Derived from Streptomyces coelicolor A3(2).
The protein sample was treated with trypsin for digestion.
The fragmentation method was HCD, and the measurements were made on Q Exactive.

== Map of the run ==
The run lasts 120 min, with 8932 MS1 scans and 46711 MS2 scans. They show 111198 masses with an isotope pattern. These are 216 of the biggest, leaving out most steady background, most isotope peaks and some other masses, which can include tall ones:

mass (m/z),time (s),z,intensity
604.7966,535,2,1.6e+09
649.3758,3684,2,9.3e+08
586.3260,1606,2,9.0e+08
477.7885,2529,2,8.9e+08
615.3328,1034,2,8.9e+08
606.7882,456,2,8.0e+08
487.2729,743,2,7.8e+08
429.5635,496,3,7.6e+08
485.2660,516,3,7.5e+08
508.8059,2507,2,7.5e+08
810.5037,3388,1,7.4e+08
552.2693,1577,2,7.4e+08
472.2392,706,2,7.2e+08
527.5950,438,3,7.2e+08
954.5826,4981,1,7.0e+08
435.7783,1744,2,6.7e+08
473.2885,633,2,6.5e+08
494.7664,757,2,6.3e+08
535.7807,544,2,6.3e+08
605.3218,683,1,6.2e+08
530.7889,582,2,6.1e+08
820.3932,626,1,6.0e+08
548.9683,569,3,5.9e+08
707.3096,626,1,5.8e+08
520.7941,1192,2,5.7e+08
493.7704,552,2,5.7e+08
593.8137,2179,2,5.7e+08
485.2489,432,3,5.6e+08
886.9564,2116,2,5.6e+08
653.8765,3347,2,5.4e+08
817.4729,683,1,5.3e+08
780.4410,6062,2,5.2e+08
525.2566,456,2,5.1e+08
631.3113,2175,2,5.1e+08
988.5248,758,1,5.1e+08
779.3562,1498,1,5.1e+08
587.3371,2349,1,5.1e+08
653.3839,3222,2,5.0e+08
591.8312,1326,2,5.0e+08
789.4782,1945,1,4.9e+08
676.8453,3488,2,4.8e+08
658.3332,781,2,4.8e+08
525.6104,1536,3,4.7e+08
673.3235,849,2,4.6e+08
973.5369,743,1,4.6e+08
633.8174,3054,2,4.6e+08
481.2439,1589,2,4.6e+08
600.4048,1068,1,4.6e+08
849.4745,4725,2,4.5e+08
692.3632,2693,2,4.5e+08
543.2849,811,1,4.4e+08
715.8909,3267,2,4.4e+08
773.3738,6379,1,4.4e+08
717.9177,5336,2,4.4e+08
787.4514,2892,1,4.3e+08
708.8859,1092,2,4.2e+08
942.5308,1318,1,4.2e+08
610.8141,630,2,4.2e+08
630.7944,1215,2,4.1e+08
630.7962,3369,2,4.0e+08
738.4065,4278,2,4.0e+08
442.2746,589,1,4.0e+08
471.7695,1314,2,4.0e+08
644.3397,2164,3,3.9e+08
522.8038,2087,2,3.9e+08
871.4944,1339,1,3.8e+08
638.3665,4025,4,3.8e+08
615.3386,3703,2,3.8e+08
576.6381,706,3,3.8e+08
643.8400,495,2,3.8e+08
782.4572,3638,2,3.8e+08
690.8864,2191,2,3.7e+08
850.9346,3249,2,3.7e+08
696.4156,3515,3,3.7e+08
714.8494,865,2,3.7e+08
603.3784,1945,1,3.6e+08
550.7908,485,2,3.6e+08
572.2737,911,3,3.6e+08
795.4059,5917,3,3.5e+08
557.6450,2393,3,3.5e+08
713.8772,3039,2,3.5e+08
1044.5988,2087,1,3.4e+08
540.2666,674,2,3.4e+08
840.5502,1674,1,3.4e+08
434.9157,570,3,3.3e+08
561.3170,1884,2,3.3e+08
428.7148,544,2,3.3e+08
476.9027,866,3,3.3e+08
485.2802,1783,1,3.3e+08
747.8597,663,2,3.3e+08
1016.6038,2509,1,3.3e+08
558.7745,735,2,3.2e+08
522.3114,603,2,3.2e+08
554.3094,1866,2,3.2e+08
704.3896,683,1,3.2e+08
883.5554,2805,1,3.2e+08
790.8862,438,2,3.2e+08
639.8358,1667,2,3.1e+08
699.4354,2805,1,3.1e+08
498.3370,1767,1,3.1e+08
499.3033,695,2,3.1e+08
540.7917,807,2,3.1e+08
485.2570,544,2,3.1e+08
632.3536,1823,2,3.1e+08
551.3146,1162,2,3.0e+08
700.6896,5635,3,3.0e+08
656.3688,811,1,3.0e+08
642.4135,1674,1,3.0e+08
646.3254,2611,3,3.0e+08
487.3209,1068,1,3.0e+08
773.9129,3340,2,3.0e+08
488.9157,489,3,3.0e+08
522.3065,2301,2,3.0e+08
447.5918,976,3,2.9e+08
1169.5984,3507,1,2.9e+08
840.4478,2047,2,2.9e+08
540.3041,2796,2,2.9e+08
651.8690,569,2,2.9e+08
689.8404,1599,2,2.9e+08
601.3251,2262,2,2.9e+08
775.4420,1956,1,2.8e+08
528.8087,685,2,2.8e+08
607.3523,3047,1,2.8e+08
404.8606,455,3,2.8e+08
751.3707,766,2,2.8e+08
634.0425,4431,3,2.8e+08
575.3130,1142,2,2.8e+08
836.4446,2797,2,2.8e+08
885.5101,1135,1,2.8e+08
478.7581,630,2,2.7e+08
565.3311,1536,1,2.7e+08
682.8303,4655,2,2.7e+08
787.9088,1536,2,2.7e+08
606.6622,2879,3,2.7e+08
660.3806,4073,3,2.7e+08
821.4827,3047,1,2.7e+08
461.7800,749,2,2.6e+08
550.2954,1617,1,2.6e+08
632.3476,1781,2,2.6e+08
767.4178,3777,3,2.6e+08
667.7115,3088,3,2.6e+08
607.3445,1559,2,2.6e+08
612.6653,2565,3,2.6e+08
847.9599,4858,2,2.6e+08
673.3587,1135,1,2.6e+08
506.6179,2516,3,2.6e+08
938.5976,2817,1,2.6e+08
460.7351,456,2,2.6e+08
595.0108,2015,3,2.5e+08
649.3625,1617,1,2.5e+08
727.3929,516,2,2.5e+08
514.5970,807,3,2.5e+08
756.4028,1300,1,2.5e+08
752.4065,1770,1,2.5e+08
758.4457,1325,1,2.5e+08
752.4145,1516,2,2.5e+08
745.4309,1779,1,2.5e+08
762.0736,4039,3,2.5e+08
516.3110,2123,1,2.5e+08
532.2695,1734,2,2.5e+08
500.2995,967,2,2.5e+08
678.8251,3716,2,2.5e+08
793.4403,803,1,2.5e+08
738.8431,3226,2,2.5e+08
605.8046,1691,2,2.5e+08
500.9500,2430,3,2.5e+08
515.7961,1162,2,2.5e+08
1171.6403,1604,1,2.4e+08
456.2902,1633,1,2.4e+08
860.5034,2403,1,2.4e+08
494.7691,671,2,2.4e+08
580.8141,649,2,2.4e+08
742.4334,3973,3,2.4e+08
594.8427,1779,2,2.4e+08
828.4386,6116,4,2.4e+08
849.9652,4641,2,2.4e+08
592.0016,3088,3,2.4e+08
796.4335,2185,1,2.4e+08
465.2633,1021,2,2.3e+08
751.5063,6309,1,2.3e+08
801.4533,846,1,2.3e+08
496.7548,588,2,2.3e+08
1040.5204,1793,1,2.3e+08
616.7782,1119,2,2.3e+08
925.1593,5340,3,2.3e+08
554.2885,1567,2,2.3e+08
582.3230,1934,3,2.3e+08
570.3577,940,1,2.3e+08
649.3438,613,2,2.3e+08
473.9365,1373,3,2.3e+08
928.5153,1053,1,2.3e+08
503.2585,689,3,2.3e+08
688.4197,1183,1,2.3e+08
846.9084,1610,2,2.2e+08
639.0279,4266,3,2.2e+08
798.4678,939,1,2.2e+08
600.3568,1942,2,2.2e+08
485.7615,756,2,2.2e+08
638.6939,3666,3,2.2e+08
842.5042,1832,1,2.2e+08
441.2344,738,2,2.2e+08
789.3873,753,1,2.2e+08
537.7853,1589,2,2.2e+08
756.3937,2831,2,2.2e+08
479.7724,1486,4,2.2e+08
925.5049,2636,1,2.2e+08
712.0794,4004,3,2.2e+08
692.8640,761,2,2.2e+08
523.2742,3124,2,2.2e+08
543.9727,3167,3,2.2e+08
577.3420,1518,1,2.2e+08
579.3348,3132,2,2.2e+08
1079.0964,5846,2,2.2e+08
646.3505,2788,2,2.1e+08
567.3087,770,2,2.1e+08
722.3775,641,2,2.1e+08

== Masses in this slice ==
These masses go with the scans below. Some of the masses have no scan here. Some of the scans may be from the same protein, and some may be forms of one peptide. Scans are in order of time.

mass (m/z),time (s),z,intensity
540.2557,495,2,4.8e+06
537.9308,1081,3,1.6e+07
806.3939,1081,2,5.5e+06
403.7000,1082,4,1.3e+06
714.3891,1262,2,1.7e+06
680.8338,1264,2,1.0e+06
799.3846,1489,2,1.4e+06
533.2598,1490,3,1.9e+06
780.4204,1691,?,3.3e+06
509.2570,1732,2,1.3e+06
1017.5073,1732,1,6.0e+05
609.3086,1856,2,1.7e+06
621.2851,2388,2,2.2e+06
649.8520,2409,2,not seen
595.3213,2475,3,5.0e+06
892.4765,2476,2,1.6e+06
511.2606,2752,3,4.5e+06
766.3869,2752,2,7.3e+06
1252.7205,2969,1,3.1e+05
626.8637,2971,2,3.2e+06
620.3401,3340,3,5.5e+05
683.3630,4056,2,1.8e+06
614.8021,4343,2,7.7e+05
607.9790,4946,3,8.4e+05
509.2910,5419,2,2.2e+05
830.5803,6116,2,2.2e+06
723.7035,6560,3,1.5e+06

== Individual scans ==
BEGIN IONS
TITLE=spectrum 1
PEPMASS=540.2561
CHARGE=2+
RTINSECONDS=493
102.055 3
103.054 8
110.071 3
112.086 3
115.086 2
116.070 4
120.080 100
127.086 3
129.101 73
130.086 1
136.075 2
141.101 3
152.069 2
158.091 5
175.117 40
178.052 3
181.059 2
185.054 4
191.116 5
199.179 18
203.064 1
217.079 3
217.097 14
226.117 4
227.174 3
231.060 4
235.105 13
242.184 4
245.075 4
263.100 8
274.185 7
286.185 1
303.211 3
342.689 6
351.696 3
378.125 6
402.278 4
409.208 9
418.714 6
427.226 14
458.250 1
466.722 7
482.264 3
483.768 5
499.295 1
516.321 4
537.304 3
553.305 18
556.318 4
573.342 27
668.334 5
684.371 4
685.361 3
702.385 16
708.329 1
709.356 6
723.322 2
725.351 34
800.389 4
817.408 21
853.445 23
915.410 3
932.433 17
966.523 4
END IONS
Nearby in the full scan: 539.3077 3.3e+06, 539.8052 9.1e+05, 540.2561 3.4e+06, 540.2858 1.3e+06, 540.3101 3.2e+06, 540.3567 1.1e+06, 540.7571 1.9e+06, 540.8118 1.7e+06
Peak annotations:
m/z 175.117: y1 +R
m/z 274.185: y2 +V
m/z 402.278: y3 +K
m/z 516.321: y4 +N
m/z 573.342: y5 +G
m/z 702.385: y6 +E
m/z 351.696: y6 2+
m/z 817.408: y7 +D
m/z 409.208: y7 2+
m/z 932.433: y8 +D
m/z 466.722: y8 2+
m/z 263.100: b2 +FD
m/z 378.125: b3 +D
m/z 158.091: y1-NH3
m/z 499.295: y4-NH3
m/z 556.318: y5-NH3
m/z 684.371: y6-H2O
m/z 685.361: y6-NH3
m/z 342.689: y6-H2O 2+
m/z 800.389: y7-NH3
m/z 915.410: y8-NH3
m/z 235.105: a2
m/z 203.064: int(DD-CO)
m/z 217.079: int(DE-CO)
m/z 231.060: int(DD)
m/z 245.075: int(DE)
m/z 102.055: imm E
m/z 112.086: imm R-NH3
m/z 120.080: imm F
Peptide matches:
1. FDDEGNKVR - firm, 99%
Source protein: Large ribosomal subunit protein uL24 (rplX, Q9L0C9)

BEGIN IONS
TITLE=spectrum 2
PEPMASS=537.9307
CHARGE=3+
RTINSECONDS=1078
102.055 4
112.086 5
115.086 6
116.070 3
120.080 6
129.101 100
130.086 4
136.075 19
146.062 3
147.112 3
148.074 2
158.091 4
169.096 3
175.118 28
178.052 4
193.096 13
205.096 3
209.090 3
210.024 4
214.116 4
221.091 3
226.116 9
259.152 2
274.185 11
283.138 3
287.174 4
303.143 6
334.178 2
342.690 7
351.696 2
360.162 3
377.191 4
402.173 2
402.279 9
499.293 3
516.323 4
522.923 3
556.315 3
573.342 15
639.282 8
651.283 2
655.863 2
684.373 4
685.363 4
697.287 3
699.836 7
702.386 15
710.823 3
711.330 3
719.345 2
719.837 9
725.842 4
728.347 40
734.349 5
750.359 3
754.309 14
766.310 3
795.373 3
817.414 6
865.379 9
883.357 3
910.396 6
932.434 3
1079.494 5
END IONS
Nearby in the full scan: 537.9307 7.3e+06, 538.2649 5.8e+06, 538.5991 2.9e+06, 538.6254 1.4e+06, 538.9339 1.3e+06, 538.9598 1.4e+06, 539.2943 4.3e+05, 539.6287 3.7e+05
Against scan 1, the neutral mass is about 532.27 Da heavier. Shared peaks include that scan's y2, y3, y4, y5, y6, y6 2+, y7 and y8. Shifted by that mass: that scan's b2 to 795.373 (b6 here), b3 to 910.396 (b7 here).
Peak annotations:
m/z 175.118: y1 +R
m/z 274.185: y2 +V
m/z 402.279: y3 +K
m/z 516.323: y4 +N
m/z 573.342: y5 +G
m/z 287.174: y5 2+
m/z 702.386: y6 +E
m/z 351.696: y6 2+
m/z 817.414: y7 +D
m/z 932.434: y8 +D
m/z 1079.494: y9 +F
m/z 699.836: y11 2+ +YR
m/z 728.347: y12 2+ +G
m/z 214.116: b2 +(cam)-VG
m/z 795.373: b6
m/z 910.396: b7 +D
m/z 719.345: b12 2+
m/z 158.091: y1-NH3
m/z 499.293: y4-NH3
m/z 556.315: y5-NH3
m/z 684.373: y6-H2O
m/z 685.363: y6-NH3
m/z 342.690: y6-H2O 2+
m/z 719.837: y12-NH3 2+
m/z 710.823: b12-NH3 2+
m/z 129.101: a1
m/z 193.096: int(GY-CO)
m/z 221.091: int(GY)
m/z 377.191: int(GYR)
m/z 102.055: imm E
m/z 112.086: imm R-NH3
m/z 120.080: imm F
m/z 136.075: imm Y
m/z 711.330: b12-NH3 2+ isotope
Peptide matches:
1. (cam)-VGYRFDDEGNKVR - good, 90%
Source protein: Large ribosomal subunit protein uL24 (rplX, Q9L0C9)

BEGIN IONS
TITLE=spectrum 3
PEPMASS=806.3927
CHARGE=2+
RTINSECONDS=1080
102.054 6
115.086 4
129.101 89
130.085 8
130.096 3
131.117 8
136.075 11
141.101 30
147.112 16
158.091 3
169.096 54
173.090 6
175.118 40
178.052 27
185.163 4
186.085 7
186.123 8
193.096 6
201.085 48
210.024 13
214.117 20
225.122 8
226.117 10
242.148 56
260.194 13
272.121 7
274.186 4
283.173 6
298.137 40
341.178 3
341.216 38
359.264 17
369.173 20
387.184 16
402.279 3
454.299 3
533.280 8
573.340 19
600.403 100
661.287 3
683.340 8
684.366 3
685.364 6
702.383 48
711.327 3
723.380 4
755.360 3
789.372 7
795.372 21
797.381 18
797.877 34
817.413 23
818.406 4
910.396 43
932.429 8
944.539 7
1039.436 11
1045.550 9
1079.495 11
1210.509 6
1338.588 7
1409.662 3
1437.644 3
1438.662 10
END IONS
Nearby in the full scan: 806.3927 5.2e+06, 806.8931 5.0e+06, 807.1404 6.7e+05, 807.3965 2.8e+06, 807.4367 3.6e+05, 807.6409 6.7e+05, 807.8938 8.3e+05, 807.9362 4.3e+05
Same neutral mass as scan 2, in a different charge state and at about the same time. Recurring here: that scan's y1, y2, y3, y5, y6, y7, y8 and y9.
Peak annotations:
m/z 175.118: y1 +R
m/z 274.186: y2 +V
m/z 402.279: y3 +K
m/z 573.340: y5 +GN
m/z 702.383: y6 +E
m/z 817.413: y7 +D
m/z 932.429: y8 +D
m/z 1079.495: y9 +F
m/z 214.117: b2 +(cam)-VG
m/z 533.280: b4 +YR
m/z 795.372: b6 +FD
m/z 910.396: b7 +D
m/z 1039.436: b8 +E
m/z 1210.509: b10 +GN
m/z 1338.588: b11 +K
m/z 1437.644: b12 +V
m/z 158.091: y1-NH3
m/z 684.366: y6-H2O
m/z 685.364: y6-NH3
m/z 1438.662: y12-NH3
m/z 661.287: b11-NH3 2+
m/z 129.101: a1
m/z 186.123: a2
m/z 1409.662: a12
m/z 797.381: p-H2O 2+
m/z 797.877: p-NH3 2+
m/z 102.054: imm E
m/z 136.075: imm Y
Peptide matches:
1. (cam)-VGYRFDDEGNKVR - fair, 70%
Source protein: Large ribosomal subunit protein uL24 (rplX, Q9L0C9), if the peptide is right

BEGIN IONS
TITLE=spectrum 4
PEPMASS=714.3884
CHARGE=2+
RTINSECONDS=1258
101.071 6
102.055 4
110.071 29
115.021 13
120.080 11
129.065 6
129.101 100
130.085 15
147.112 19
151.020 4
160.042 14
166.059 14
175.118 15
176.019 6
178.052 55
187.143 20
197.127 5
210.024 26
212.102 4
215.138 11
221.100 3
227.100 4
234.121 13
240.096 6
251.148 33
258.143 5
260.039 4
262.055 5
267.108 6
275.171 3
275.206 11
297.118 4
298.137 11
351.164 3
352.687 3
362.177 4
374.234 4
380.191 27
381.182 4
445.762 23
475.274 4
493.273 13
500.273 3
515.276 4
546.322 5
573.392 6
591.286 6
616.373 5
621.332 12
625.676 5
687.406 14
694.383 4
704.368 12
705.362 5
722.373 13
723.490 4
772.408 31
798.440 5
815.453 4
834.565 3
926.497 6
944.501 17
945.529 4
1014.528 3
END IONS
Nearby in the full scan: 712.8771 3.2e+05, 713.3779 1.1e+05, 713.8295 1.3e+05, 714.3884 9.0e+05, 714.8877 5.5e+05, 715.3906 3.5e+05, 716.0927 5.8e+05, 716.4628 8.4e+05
Peak annotations:
m/z 147.112: y1 +K
m/z 275.171: y2 +Q
m/z 374.234: y3 +V
m/z 475.274: y4 +T
m/z 546.322: y5 +A
m/z 772.408: y7 +PE
m/z 1014.528: y9 +EI
m/z 130.085: y1-NH3
m/z 258.143: y2-NH3
m/z 129.101: a2
m/z 298.137: int(PEA)
m/z 101.071: imm Q
m/z 102.055: imm E
Peptide matches:
1. GVKEEIPEATVQK - fair, 65%
Source protein: Membrane protein (SCO1319, Q8CK32), if the peptide is right

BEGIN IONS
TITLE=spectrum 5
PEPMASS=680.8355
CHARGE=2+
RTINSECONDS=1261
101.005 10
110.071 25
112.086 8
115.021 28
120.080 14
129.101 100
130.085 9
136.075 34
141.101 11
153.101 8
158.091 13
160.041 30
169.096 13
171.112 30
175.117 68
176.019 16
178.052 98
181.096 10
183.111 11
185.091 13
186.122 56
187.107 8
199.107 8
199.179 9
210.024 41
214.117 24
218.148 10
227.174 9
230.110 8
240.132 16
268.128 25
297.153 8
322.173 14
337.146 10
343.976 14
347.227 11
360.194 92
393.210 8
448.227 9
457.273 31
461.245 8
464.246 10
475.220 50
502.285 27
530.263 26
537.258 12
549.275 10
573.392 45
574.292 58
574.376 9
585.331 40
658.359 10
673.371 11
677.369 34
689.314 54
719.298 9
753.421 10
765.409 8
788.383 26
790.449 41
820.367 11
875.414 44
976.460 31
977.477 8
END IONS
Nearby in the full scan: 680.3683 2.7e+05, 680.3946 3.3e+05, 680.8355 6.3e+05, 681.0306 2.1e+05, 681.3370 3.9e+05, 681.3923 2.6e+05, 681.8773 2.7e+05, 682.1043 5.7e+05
Peak annotations:
m/z 175.117: y1 +R
m/z 360.194: y3 +GQ
m/z 475.220: y4 +N(deam)
m/z 574.292: y5 +V
m/z 689.314: y6 +D
m/z 788.383: y7 +V
m/z 875.414: y8 +S
m/z 976.460: y9 +T
m/z 537.258: y10 2+ +P
m/z 158.091: y1-NH3
m/z 183.111: b2-H2O
m/z 112.086: imm R-NH3
Peptide matches:
1. LSSPTSVDVN(deam)GQR - firm, 98%
Source protein: Dihydrolipoyl dehydrogenase (pdhL, Q9S2Q6)

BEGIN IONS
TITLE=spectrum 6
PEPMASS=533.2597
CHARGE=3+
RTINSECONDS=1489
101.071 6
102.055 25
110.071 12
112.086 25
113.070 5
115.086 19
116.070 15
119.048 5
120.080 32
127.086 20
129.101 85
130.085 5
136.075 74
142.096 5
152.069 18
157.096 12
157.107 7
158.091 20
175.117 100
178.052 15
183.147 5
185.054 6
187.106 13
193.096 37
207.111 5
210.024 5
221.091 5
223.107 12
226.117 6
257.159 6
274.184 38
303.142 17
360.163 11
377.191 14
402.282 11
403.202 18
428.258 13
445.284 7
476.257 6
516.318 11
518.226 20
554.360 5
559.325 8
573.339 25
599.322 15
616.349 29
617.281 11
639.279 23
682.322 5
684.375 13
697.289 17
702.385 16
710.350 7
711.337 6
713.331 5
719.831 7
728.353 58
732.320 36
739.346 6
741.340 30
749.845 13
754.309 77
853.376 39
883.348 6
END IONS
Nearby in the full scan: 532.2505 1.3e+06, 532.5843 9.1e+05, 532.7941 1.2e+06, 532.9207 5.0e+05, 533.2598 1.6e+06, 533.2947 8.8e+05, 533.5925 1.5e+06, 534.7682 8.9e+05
Relative to scan 2, this peptide measures about 14.01 Da lighter. The peaks in common include that scan's y1 and y2. Moved by the same mass: scan 2's y5 to 559.325 (y4 here).
Peak annotations:
m/z 175.117: y1 +R
m/z 274.184: y2 +V
m/z 445.284: y3 +K(carb)
m/z 559.325: y4 +N
m/z 616.349: y5 +G
m/z 749.845: y12 2+
m/z 157.096: b2 +VG
m/z 476.257: b4 +YR
m/z 853.376: b7 +FDD
m/z 157.107: y1-H2O
m/z 158.091: y1-NH3
m/z 257.159: y2-NH3
m/z 428.258: y3-NH3
m/z 599.322: y5-NH3
m/z 741.340: y12-NH3 2+
m/z 129.101: a2
m/z 193.096: int(GY-CO)
m/z 221.091: int(GY)
m/z 377.191: int(GYR)
m/z 102.055: imm E
m/z 112.086: imm R-NH3
m/z 120.080: imm F
m/z 136.075: imm Y
Peptide matches:
1. VGYRFDDEGNK(carb)VR - good, 85%
Source protein: Large ribosomal subunit protein uL24 (rplX, Q9L0C9)

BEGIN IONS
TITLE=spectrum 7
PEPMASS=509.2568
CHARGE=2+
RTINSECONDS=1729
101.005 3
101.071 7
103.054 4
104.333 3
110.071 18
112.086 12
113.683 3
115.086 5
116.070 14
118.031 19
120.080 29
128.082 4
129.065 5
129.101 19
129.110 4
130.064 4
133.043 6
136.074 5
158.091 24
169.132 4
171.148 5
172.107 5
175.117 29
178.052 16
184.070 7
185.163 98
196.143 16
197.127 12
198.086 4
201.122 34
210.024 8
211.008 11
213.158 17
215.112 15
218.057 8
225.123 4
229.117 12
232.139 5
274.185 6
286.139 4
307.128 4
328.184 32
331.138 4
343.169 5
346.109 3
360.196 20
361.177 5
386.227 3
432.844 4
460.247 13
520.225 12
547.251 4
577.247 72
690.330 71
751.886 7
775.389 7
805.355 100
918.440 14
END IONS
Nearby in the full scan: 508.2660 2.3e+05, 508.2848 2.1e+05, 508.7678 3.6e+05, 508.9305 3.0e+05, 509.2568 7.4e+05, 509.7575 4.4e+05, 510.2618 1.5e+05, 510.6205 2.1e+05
Peak annotations:
m/z 175.117: y1 +R
m/z 232.139: y2 +G
m/z 360.196: y4 +GA
m/z 520.225: y5 +C(cam)
m/z 577.247: y6 +G
m/z 690.330: y7 +L
m/z 805.355: y8 +D
m/z 918.440: y9 +L
m/z 213.158: b2 +VL
m/z 328.184: b3 +D
m/z 158.091: y1-NH3
m/z 215.112: y2-NH3
m/z 343.169: y4-NH3
m/z 185.163: a2
m/z 101.071: int(GA-CO)
m/z 129.065: int(GA)
m/z 201.122: int(LD-CO)
m/z 218.057: int(GC(cam))
m/z 229.117: int(LD)
m/z 286.139: int(DLG)
m/z 331.138: int(LGC(cam))
m/z 112.086: imm R-NH3
m/z 133.043: imm C(cam)
Peptide matches:
1. VLDLGC(cam)GAGR - firm, 99%
Source protein: Methyltransferase (SCO2317, Q9KXK3)

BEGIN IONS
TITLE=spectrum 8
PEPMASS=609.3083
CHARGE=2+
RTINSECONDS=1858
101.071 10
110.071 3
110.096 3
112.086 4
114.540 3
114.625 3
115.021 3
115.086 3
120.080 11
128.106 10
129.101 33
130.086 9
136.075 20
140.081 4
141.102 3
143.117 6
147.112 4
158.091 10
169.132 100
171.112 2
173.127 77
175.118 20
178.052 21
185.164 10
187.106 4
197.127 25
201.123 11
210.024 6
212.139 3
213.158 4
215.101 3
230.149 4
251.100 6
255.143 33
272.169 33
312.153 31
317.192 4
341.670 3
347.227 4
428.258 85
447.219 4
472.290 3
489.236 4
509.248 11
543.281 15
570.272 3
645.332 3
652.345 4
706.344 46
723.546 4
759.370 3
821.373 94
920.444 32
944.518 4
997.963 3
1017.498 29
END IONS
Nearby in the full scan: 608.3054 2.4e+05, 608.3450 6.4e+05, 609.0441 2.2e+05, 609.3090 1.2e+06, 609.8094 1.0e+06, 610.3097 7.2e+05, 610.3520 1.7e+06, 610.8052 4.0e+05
Peak annotations:
m/z 175.118: y1 +R
m/z 272.169: y2 +P
m/z 428.258: y4 +GV
m/z 543.281: y5 +D
m/z 706.344: y6 +Y
m/z 821.373: y7 +D
m/z 920.444: y8 +V
m/z 1017.498: y9 +P
m/z 509.248: y9 2+
m/z 201.123: b2 +TV
m/z 158.091: y1-NH3
m/z 255.143: y2-NH3
m/z 173.127: a2
m/z 169.132: int(VP-CO)
m/z 187.106: int(VD-CO)
m/z 197.127: int(VP)
m/z 215.101: int(VD)
m/z 312.153: int(PVD)
m/z 112.086: imm R-NH3
m/z 136.075: imm Y
Peptide matches:
1. TVPVDYDGVPR - firm, 99%
Source protein: Dihydrolipoyl dehydrogenase (pdhL, Q9S2Q6)

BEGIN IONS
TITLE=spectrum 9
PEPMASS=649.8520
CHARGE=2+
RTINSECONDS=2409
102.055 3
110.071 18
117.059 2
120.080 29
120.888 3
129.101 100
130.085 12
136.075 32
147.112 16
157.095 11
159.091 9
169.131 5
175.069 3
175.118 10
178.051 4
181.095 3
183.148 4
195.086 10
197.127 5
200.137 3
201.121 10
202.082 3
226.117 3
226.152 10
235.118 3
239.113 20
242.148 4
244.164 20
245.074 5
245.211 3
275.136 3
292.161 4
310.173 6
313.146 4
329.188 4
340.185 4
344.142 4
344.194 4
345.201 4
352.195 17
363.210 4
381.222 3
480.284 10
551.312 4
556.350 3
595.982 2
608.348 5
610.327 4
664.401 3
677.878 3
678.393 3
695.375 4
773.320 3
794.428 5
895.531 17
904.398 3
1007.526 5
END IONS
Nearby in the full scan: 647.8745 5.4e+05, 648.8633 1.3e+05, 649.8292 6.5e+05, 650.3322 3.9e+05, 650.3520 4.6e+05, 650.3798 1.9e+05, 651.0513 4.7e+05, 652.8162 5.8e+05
Peak annotations:
m/z 147.112: y1 +K
m/z 310.173: y2 +Y
m/z 480.284: y4 +GL
m/z 551.312: y5 +A
m/z 664.401: y6 +I
m/z 1007.526: y9 +DEV
m/z 292.161: b2 +YK
m/z 129.101: y1-H2O
m/z 130.085: y1-NH3
m/z 275.136: b2-NH3
m/z 102.055: imm E
m/z 136.075: imm Y
Peptide matches:
1. YKDEVIAGLYK - good, 85%
Source protein: Dihydrolipoyl dehydrogenase (pdhL, Q9S2Q6)

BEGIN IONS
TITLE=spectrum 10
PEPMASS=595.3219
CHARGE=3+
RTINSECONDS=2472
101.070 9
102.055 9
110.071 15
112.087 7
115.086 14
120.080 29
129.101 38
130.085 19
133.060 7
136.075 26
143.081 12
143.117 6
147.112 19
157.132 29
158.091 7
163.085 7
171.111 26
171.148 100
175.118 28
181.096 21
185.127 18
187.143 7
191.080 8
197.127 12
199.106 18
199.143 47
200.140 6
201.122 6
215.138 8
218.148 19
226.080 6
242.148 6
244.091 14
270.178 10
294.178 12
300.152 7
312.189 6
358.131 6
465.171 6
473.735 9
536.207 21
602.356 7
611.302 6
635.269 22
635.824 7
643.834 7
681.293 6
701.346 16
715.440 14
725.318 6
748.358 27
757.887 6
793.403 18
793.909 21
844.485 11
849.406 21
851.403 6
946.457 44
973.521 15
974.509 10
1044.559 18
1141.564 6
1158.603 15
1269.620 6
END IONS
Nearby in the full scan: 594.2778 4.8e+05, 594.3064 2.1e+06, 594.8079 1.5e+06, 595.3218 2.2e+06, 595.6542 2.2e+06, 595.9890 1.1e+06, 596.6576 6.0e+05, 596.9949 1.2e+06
Peak annotations:
m/z 147.112: y1 +K
m/z 218.148: y2 +A
m/z 602.356: y5 +REV
m/z 715.440: y6 +I
m/z 844.485: y7 +E
m/z 973.521: y8 +E
m/z 1044.559: y9 +A
m/z 1158.603: y10 +N
m/z 643.834: y11 2+ +Q
m/z 701.346: y12 2+ +D
m/z 757.887: y13 2+ +L
m/z 793.403: y14 2+ +A
m/z 199.143: b2 +VV
m/z 270.178: b3 +A
m/z 129.101: y1-H2O
m/z 130.085: y1-NH3
m/z 200.140: y2-H2O
m/z 201.122: y2-NH3
m/z 171.148: a2
m/z 300.152: int(ALD)
m/z 358.131: int(DQN)
m/z 101.070: imm Q
m/z 102.055: imm E
m/z 112.087: imm R-NH3
m/z 793.909: y14 2+ isotope
Peptide matches:
1. VVALDQNAEEIREVAK - firm, 99%
Source protein: Methyltransferase (SCO2317, Q9KXK3)

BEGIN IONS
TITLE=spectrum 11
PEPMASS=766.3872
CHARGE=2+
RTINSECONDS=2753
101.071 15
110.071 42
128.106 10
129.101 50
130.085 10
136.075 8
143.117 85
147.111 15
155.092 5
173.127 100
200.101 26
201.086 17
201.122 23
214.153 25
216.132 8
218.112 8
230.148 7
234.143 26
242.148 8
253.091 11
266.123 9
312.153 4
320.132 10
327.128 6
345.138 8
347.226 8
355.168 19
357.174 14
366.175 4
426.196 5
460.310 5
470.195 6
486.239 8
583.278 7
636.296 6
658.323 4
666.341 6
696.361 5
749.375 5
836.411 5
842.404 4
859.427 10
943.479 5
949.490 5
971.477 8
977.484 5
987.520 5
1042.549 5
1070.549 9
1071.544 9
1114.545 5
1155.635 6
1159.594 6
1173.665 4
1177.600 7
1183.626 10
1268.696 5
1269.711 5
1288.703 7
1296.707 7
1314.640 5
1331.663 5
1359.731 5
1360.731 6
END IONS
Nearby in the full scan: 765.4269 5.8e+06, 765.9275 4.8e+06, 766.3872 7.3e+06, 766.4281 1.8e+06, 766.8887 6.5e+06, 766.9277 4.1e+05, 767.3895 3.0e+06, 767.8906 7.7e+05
Peak annotations:
m/z 218.112: y2 +QA
m/z 355.168: y3 +H
m/z 470.195: y4 +D
m/z 583.278: y5 +L
m/z 696.361: y6 +I
m/z 859.427: y7 +Y
m/z 987.520: y8 +K
m/z 1159.594: y10 +AT
m/z 1331.663: y12 +GD
m/z 201.122: b2 +TV
m/z 836.411: b8
m/z 949.490: b9 +I
m/z 1177.600: b11 +LD
m/z 200.101: y2-H2O
m/z 201.086: y2-NH3
m/z 842.404: y7-NH3
m/z 1070.549: y9-H2O
m/z 1071.544: y9-NH3
m/z 426.196: b5-H2O
m/z 173.127: a2
m/z 230.148: a3
m/z 253.091: int(DH)
m/z 266.123: int(HQ)
m/z 345.138: int(GDAT)
m/z 366.175: int(LDH)
m/z 101.071: imm Q
m/z 110.071: imm H
m/z 136.075: imm Y
Peptide matches:
1. TVGDATKYILDHQA - firm, 99%
Source protein: Acyl carrier protein (acpP, Q7AKN8)

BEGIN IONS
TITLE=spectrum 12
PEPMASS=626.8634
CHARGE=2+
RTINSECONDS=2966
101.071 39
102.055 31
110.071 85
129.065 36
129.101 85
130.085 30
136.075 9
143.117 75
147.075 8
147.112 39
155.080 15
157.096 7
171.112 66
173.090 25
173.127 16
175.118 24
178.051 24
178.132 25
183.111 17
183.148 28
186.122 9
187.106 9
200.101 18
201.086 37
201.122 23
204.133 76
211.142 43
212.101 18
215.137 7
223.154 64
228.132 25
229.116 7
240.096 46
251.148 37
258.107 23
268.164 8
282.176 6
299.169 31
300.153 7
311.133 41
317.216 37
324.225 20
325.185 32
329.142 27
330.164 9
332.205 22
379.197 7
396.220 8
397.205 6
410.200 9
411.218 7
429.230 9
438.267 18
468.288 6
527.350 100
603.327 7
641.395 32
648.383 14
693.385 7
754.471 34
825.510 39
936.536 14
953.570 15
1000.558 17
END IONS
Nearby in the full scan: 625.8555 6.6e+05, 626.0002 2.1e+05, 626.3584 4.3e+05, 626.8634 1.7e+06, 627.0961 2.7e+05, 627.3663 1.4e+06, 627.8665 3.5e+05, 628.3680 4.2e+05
Peak annotations:
m/z 147.112: y1 +K
m/z 204.133: y2 +G
m/z 317.216: y3 +I
m/z 527.350: y5 +PL
m/z 641.395: y6 +N
m/z 754.471: y7 +L
m/z 825.510: y8 +A
m/z 953.570: y9 +Q
m/z 171.112: b2 +VA
m/z 300.153: b3 +E
m/z 129.101: y1-H2O
m/z 130.085: y1-NH3
m/z 186.122: y2-H2O
m/z 187.106: y2-NH3
m/z 936.536: y9-NH3
m/z 410.200: b4-H2O
m/z 143.117: a2
m/z 299.169: int(ALN)
m/z 311.133: int(AEQ-H2O)
m/z 324.225: int(PLI)
m/z 325.185: int(LNP)
m/z 329.142: int(AEQ)
m/z 396.220: int(ALNP)
m/z 438.267: int(LNPL)
m/z 101.071: imm Q
m/z 102.055: imm E
Peptide matches:
1. VAEQALNPLIGK - firm, 99%
Source protein: Methyltransferase (SCO2317, Q9KXK3)

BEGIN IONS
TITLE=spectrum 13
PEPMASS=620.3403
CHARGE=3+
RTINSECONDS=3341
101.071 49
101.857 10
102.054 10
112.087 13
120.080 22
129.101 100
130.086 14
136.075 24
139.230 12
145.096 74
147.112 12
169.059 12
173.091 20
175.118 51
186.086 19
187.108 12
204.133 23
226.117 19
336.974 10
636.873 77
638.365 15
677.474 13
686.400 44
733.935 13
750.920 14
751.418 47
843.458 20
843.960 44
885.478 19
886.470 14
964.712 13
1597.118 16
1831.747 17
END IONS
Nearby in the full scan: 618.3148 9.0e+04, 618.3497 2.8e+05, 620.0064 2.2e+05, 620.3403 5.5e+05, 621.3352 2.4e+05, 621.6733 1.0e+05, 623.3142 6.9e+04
Peak annotations:
m/z 175.118: y1 +R
m/z 751.418: y5
m/z 638.365: y11 2+
m/z 843.960: y14 2+ +PWK
m/z 173.091: b2 +TA
m/z 145.096: a2
m/z 112.087: imm R-NH3
m/z 136.075: imm Y
Peptide matches:
1. TAPWKAALATPIDK(cam)YR - speculative, 25%
2. TAPWK(cam)AALATPIDKYR - speculative, 10%
The fragments leave the site open.
Source protein: Glycerol-3-phosphate dehydrogenase (SCO1661, Q9ADA6), if the peptide is right

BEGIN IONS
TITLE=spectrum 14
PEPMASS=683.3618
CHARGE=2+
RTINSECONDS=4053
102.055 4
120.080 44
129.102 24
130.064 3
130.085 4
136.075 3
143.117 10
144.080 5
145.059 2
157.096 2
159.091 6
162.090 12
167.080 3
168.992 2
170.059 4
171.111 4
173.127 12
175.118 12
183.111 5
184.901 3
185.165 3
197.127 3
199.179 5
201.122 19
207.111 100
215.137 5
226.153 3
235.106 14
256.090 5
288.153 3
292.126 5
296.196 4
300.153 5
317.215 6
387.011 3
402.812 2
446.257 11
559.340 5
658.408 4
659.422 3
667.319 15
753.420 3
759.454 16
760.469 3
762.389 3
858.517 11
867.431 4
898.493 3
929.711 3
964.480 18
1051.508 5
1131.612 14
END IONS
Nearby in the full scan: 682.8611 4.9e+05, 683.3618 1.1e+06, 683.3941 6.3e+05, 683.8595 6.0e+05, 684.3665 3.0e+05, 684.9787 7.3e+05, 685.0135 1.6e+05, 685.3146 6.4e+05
Peak annotations:
m/z 317.215: y3 +GLK
m/z 446.257: y4 +E
m/z 559.340: y5 +I
m/z 658.408: y6 +V
m/z 759.454: y7 +T
m/z 858.517: y8 +V
m/z 1131.612: y11 +GSE
m/z 235.106: b2 +SF
m/z 292.126: b3 +G
m/z 129.102: y1-H2O
m/z 130.085: y1-NH3
m/z 207.111: a2
m/z 143.117: int(GL-CO)
m/z 145.059: int(GS)
m/z 171.111: int(GL)
m/z 173.127: int(VT-CO)
m/z 183.111: int(VT-H2O)
m/z 201.122: int(VT)
m/z 300.153: int(IEG)
m/z 102.055: imm E
m/z 120.080: imm F
Peptide matches:
1. SFGSEVTVIEGLK - firm, 99%
Source protein: Dihydrolipoyl dehydrogenase (pdhL, Q9S2Q6)

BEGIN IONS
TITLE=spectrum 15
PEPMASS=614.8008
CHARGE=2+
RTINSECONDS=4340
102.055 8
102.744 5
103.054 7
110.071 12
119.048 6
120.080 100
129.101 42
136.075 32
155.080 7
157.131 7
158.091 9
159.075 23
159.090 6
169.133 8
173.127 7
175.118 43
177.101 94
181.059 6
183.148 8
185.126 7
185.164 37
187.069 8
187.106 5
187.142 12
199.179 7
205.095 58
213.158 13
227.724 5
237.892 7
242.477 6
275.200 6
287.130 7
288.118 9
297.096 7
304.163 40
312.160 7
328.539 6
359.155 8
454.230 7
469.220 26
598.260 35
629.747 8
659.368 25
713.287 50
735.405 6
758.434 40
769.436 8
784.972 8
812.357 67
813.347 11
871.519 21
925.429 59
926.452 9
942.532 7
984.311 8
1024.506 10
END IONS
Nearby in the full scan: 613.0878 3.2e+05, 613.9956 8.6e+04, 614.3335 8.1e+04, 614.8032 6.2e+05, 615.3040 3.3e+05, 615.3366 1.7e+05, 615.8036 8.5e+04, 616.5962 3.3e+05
Peak annotations:
m/z 175.118: y1 +R
m/z 469.220: y3 +YM
m/z 598.260: y4 +E
m/z 713.287: y5 +D
m/z 812.357: y6 +V
m/z 925.429: y7 +L
m/z 1024.506: y8 +V
m/z 205.095: b2 +GF
m/z 304.163: b3 +V
m/z 158.091: y1-NH3
m/z 177.101: a2
m/z 185.164: int(VL-CO)
m/z 213.158: int(VL)
m/z 102.055: imm E
m/z 120.080: imm F
m/z 136.075: imm Y
Peptide matches:
1. GFVLVDEYMR - firm, 99%
Source protein: Dihydrolipoyl dehydrogenase (pdhL, Q9S2Q6)

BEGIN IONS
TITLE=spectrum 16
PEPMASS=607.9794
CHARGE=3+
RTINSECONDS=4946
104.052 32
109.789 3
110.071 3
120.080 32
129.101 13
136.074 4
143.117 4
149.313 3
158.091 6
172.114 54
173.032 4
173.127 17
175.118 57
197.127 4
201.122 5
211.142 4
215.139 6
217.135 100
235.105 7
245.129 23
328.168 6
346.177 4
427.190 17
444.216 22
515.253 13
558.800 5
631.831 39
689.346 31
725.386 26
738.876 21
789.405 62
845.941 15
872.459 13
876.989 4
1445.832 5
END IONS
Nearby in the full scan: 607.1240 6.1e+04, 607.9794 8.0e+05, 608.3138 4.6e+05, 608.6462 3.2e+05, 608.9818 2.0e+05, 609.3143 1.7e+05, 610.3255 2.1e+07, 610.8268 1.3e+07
Peak annotations:
m/z 175.118: y1 +R
m/z 444.216: y4 +PGD
m/z 515.253: y5 +A
m/z 725.386: y7 +PL
m/z 872.459: y8 +F
m/z 631.831: y11 2+ +FSR
m/z 689.346: y12 2+ +D
m/z 738.876: y13 2+ +V
m/z 789.405: y14 2+ +T
m/z 845.941: y15 2+ +L
m/z 245.129: b2 +ML
m/z 346.177: b3 +T
m/z 158.091: y1-NH3
m/z 427.190: y4-NH3
m/z 328.168: b3-H2O
m/z 217.135: a2
m/z 173.127: int(TV-CO)
m/z 197.127: int(LT-H2O)
m/z 201.122: int(TV)
m/z 211.142: int(PL)
m/z 215.139: int(LT)
m/z 235.105: int(FS)
m/z 104.052: imm M
m/z 120.080: imm F
Peptide matches:
1. MLTVDFSRFPLAPGDR - firm, 99%
Source protein: Methyltransferase (SCO2317, Q9KXK3)

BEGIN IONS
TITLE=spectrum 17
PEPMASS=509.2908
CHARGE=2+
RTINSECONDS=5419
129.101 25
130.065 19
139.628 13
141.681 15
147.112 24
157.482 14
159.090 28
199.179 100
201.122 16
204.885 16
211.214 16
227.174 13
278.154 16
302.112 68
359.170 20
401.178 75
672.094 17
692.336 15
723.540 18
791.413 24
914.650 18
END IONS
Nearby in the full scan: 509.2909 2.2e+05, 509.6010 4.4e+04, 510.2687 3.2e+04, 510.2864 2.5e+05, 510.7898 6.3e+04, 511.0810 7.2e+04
Peak annotations:
m/z 147.112: y1 +K
m/z 278.154: y2 +M
m/z 692.336: y5 +WDI
m/z 791.413: y6 +V
m/z 227.174: b2 +LL
m/z 129.101: y1-H2O
m/z 199.179: a2
m/z 401.178: int(VWD)
m/z 159.090: imm W
Peptide matches:
1. LLVWDIMK - firm, 99%
Source protein: Methyltransferase (SCO2317, Q9KXK3)

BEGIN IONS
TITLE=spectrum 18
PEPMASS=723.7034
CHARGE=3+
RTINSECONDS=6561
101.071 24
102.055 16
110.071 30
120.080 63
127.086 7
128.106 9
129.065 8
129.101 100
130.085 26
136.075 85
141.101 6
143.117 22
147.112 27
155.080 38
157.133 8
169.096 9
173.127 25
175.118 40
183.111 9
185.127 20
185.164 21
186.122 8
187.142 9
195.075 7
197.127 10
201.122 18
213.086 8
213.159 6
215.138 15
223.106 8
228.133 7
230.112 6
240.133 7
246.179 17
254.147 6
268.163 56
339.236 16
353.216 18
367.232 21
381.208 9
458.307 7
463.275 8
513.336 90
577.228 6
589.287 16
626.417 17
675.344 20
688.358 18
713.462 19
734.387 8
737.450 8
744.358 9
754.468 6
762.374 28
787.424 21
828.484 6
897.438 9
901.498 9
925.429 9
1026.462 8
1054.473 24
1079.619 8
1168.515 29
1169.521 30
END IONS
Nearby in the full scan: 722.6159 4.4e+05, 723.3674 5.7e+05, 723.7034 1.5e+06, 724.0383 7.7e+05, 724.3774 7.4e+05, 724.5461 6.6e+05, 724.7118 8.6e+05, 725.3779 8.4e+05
Peak annotations: no ion series assigned
Peptide matches: no confident match

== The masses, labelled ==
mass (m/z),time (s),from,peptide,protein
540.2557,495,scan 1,FDDEGNKVR,rplX
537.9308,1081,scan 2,(cam)-VGYRFDDEGNKVR,rplX
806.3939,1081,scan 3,(cam)-VGYRFDDEGNKVR (uncertain),"rplX, if the peptide is right"
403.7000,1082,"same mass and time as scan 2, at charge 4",(cam)-VGYRFDDEGNKVR,rplX
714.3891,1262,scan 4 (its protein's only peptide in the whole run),GVKEEIPEATVQK (uncertain),"Membrane protein (Q8CK32), if the peptide is right (rests on one peptide)"
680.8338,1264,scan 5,LSSPTSVDVN(deam)GQR,pdhL
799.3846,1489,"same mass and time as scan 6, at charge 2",VGYRFDDEGNK(carb)VR,rplX
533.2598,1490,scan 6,VGYRFDDEGNK(carb)VR,rplX
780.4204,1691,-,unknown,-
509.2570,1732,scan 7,VLDLGC(cam)GAGR,Methyltransferase (Q9KXK3)
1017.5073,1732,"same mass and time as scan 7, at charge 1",VLDLGC(cam)GAGR,Methyltransferase (Q9KXK3)
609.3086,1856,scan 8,TVPVDYDGVPR,pdhL
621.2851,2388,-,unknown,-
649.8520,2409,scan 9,YKDEVIAGLYK,pdhL
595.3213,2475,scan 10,VVALDQNAEEIREVAK,Methyltransferase (Q9KXK3)
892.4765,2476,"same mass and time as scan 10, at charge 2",VVALDQNAEEIREVAK,Methyltransferase (Q9KXK3)
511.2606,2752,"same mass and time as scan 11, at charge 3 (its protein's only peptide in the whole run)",TVGDATKYILDHQA,acpP (rests on one peptide)
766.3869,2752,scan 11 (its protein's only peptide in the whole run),TVGDATKYILDHQA,acpP (rests on one peptide)
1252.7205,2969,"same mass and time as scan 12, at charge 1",VAEQALNPLIGK,Methyltransferase (Q9KXK3)
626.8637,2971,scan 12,VAEQALNPLIGK,Methyltransferase (Q9KXK3)
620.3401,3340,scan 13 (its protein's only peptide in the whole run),TAPWKAALATPIDK(cam)YR (only a guess),"Glycerol-3-phosphate dehydrogenase (Q9ADA6), if the peptide is right (rests on one peptide)"
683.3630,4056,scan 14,SFGSEVTVIEGLK,pdhL
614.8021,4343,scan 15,GFVLVDEYMR,pdhL
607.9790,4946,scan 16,MLTVDFSRFPLAPGDR,Methyltransferase (Q9KXK3)
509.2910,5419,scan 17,LLVWDIMK,Methyltransferase (Q9KXK3)
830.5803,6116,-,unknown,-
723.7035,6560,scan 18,unknown,-

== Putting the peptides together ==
- Scans 1, 2 and 6: 2 peptides of Large ribosomal subunit protein uL24 (rplX, Q9L0C9). These scans cover residues 86-98 of its 107 residues. Scan 3 may belong here too.
- Scans 5, 8, 9, 14 and 15: 5 peptides of Dihydrolipoyl dehydrogenase (pdhL, Q9S2Q6). These scans cover residues 114-124, 144-156, 217-229, 310-319 and 357-367 of its 486 residues.
- Scans 7, 10, 12, 16 and 17: 5 peptides of Methyltransferase (SCO2317, Q9KXK3). These scans cover residues 1-26, 38-53, 202-209 and 216-227 of its 244 residues.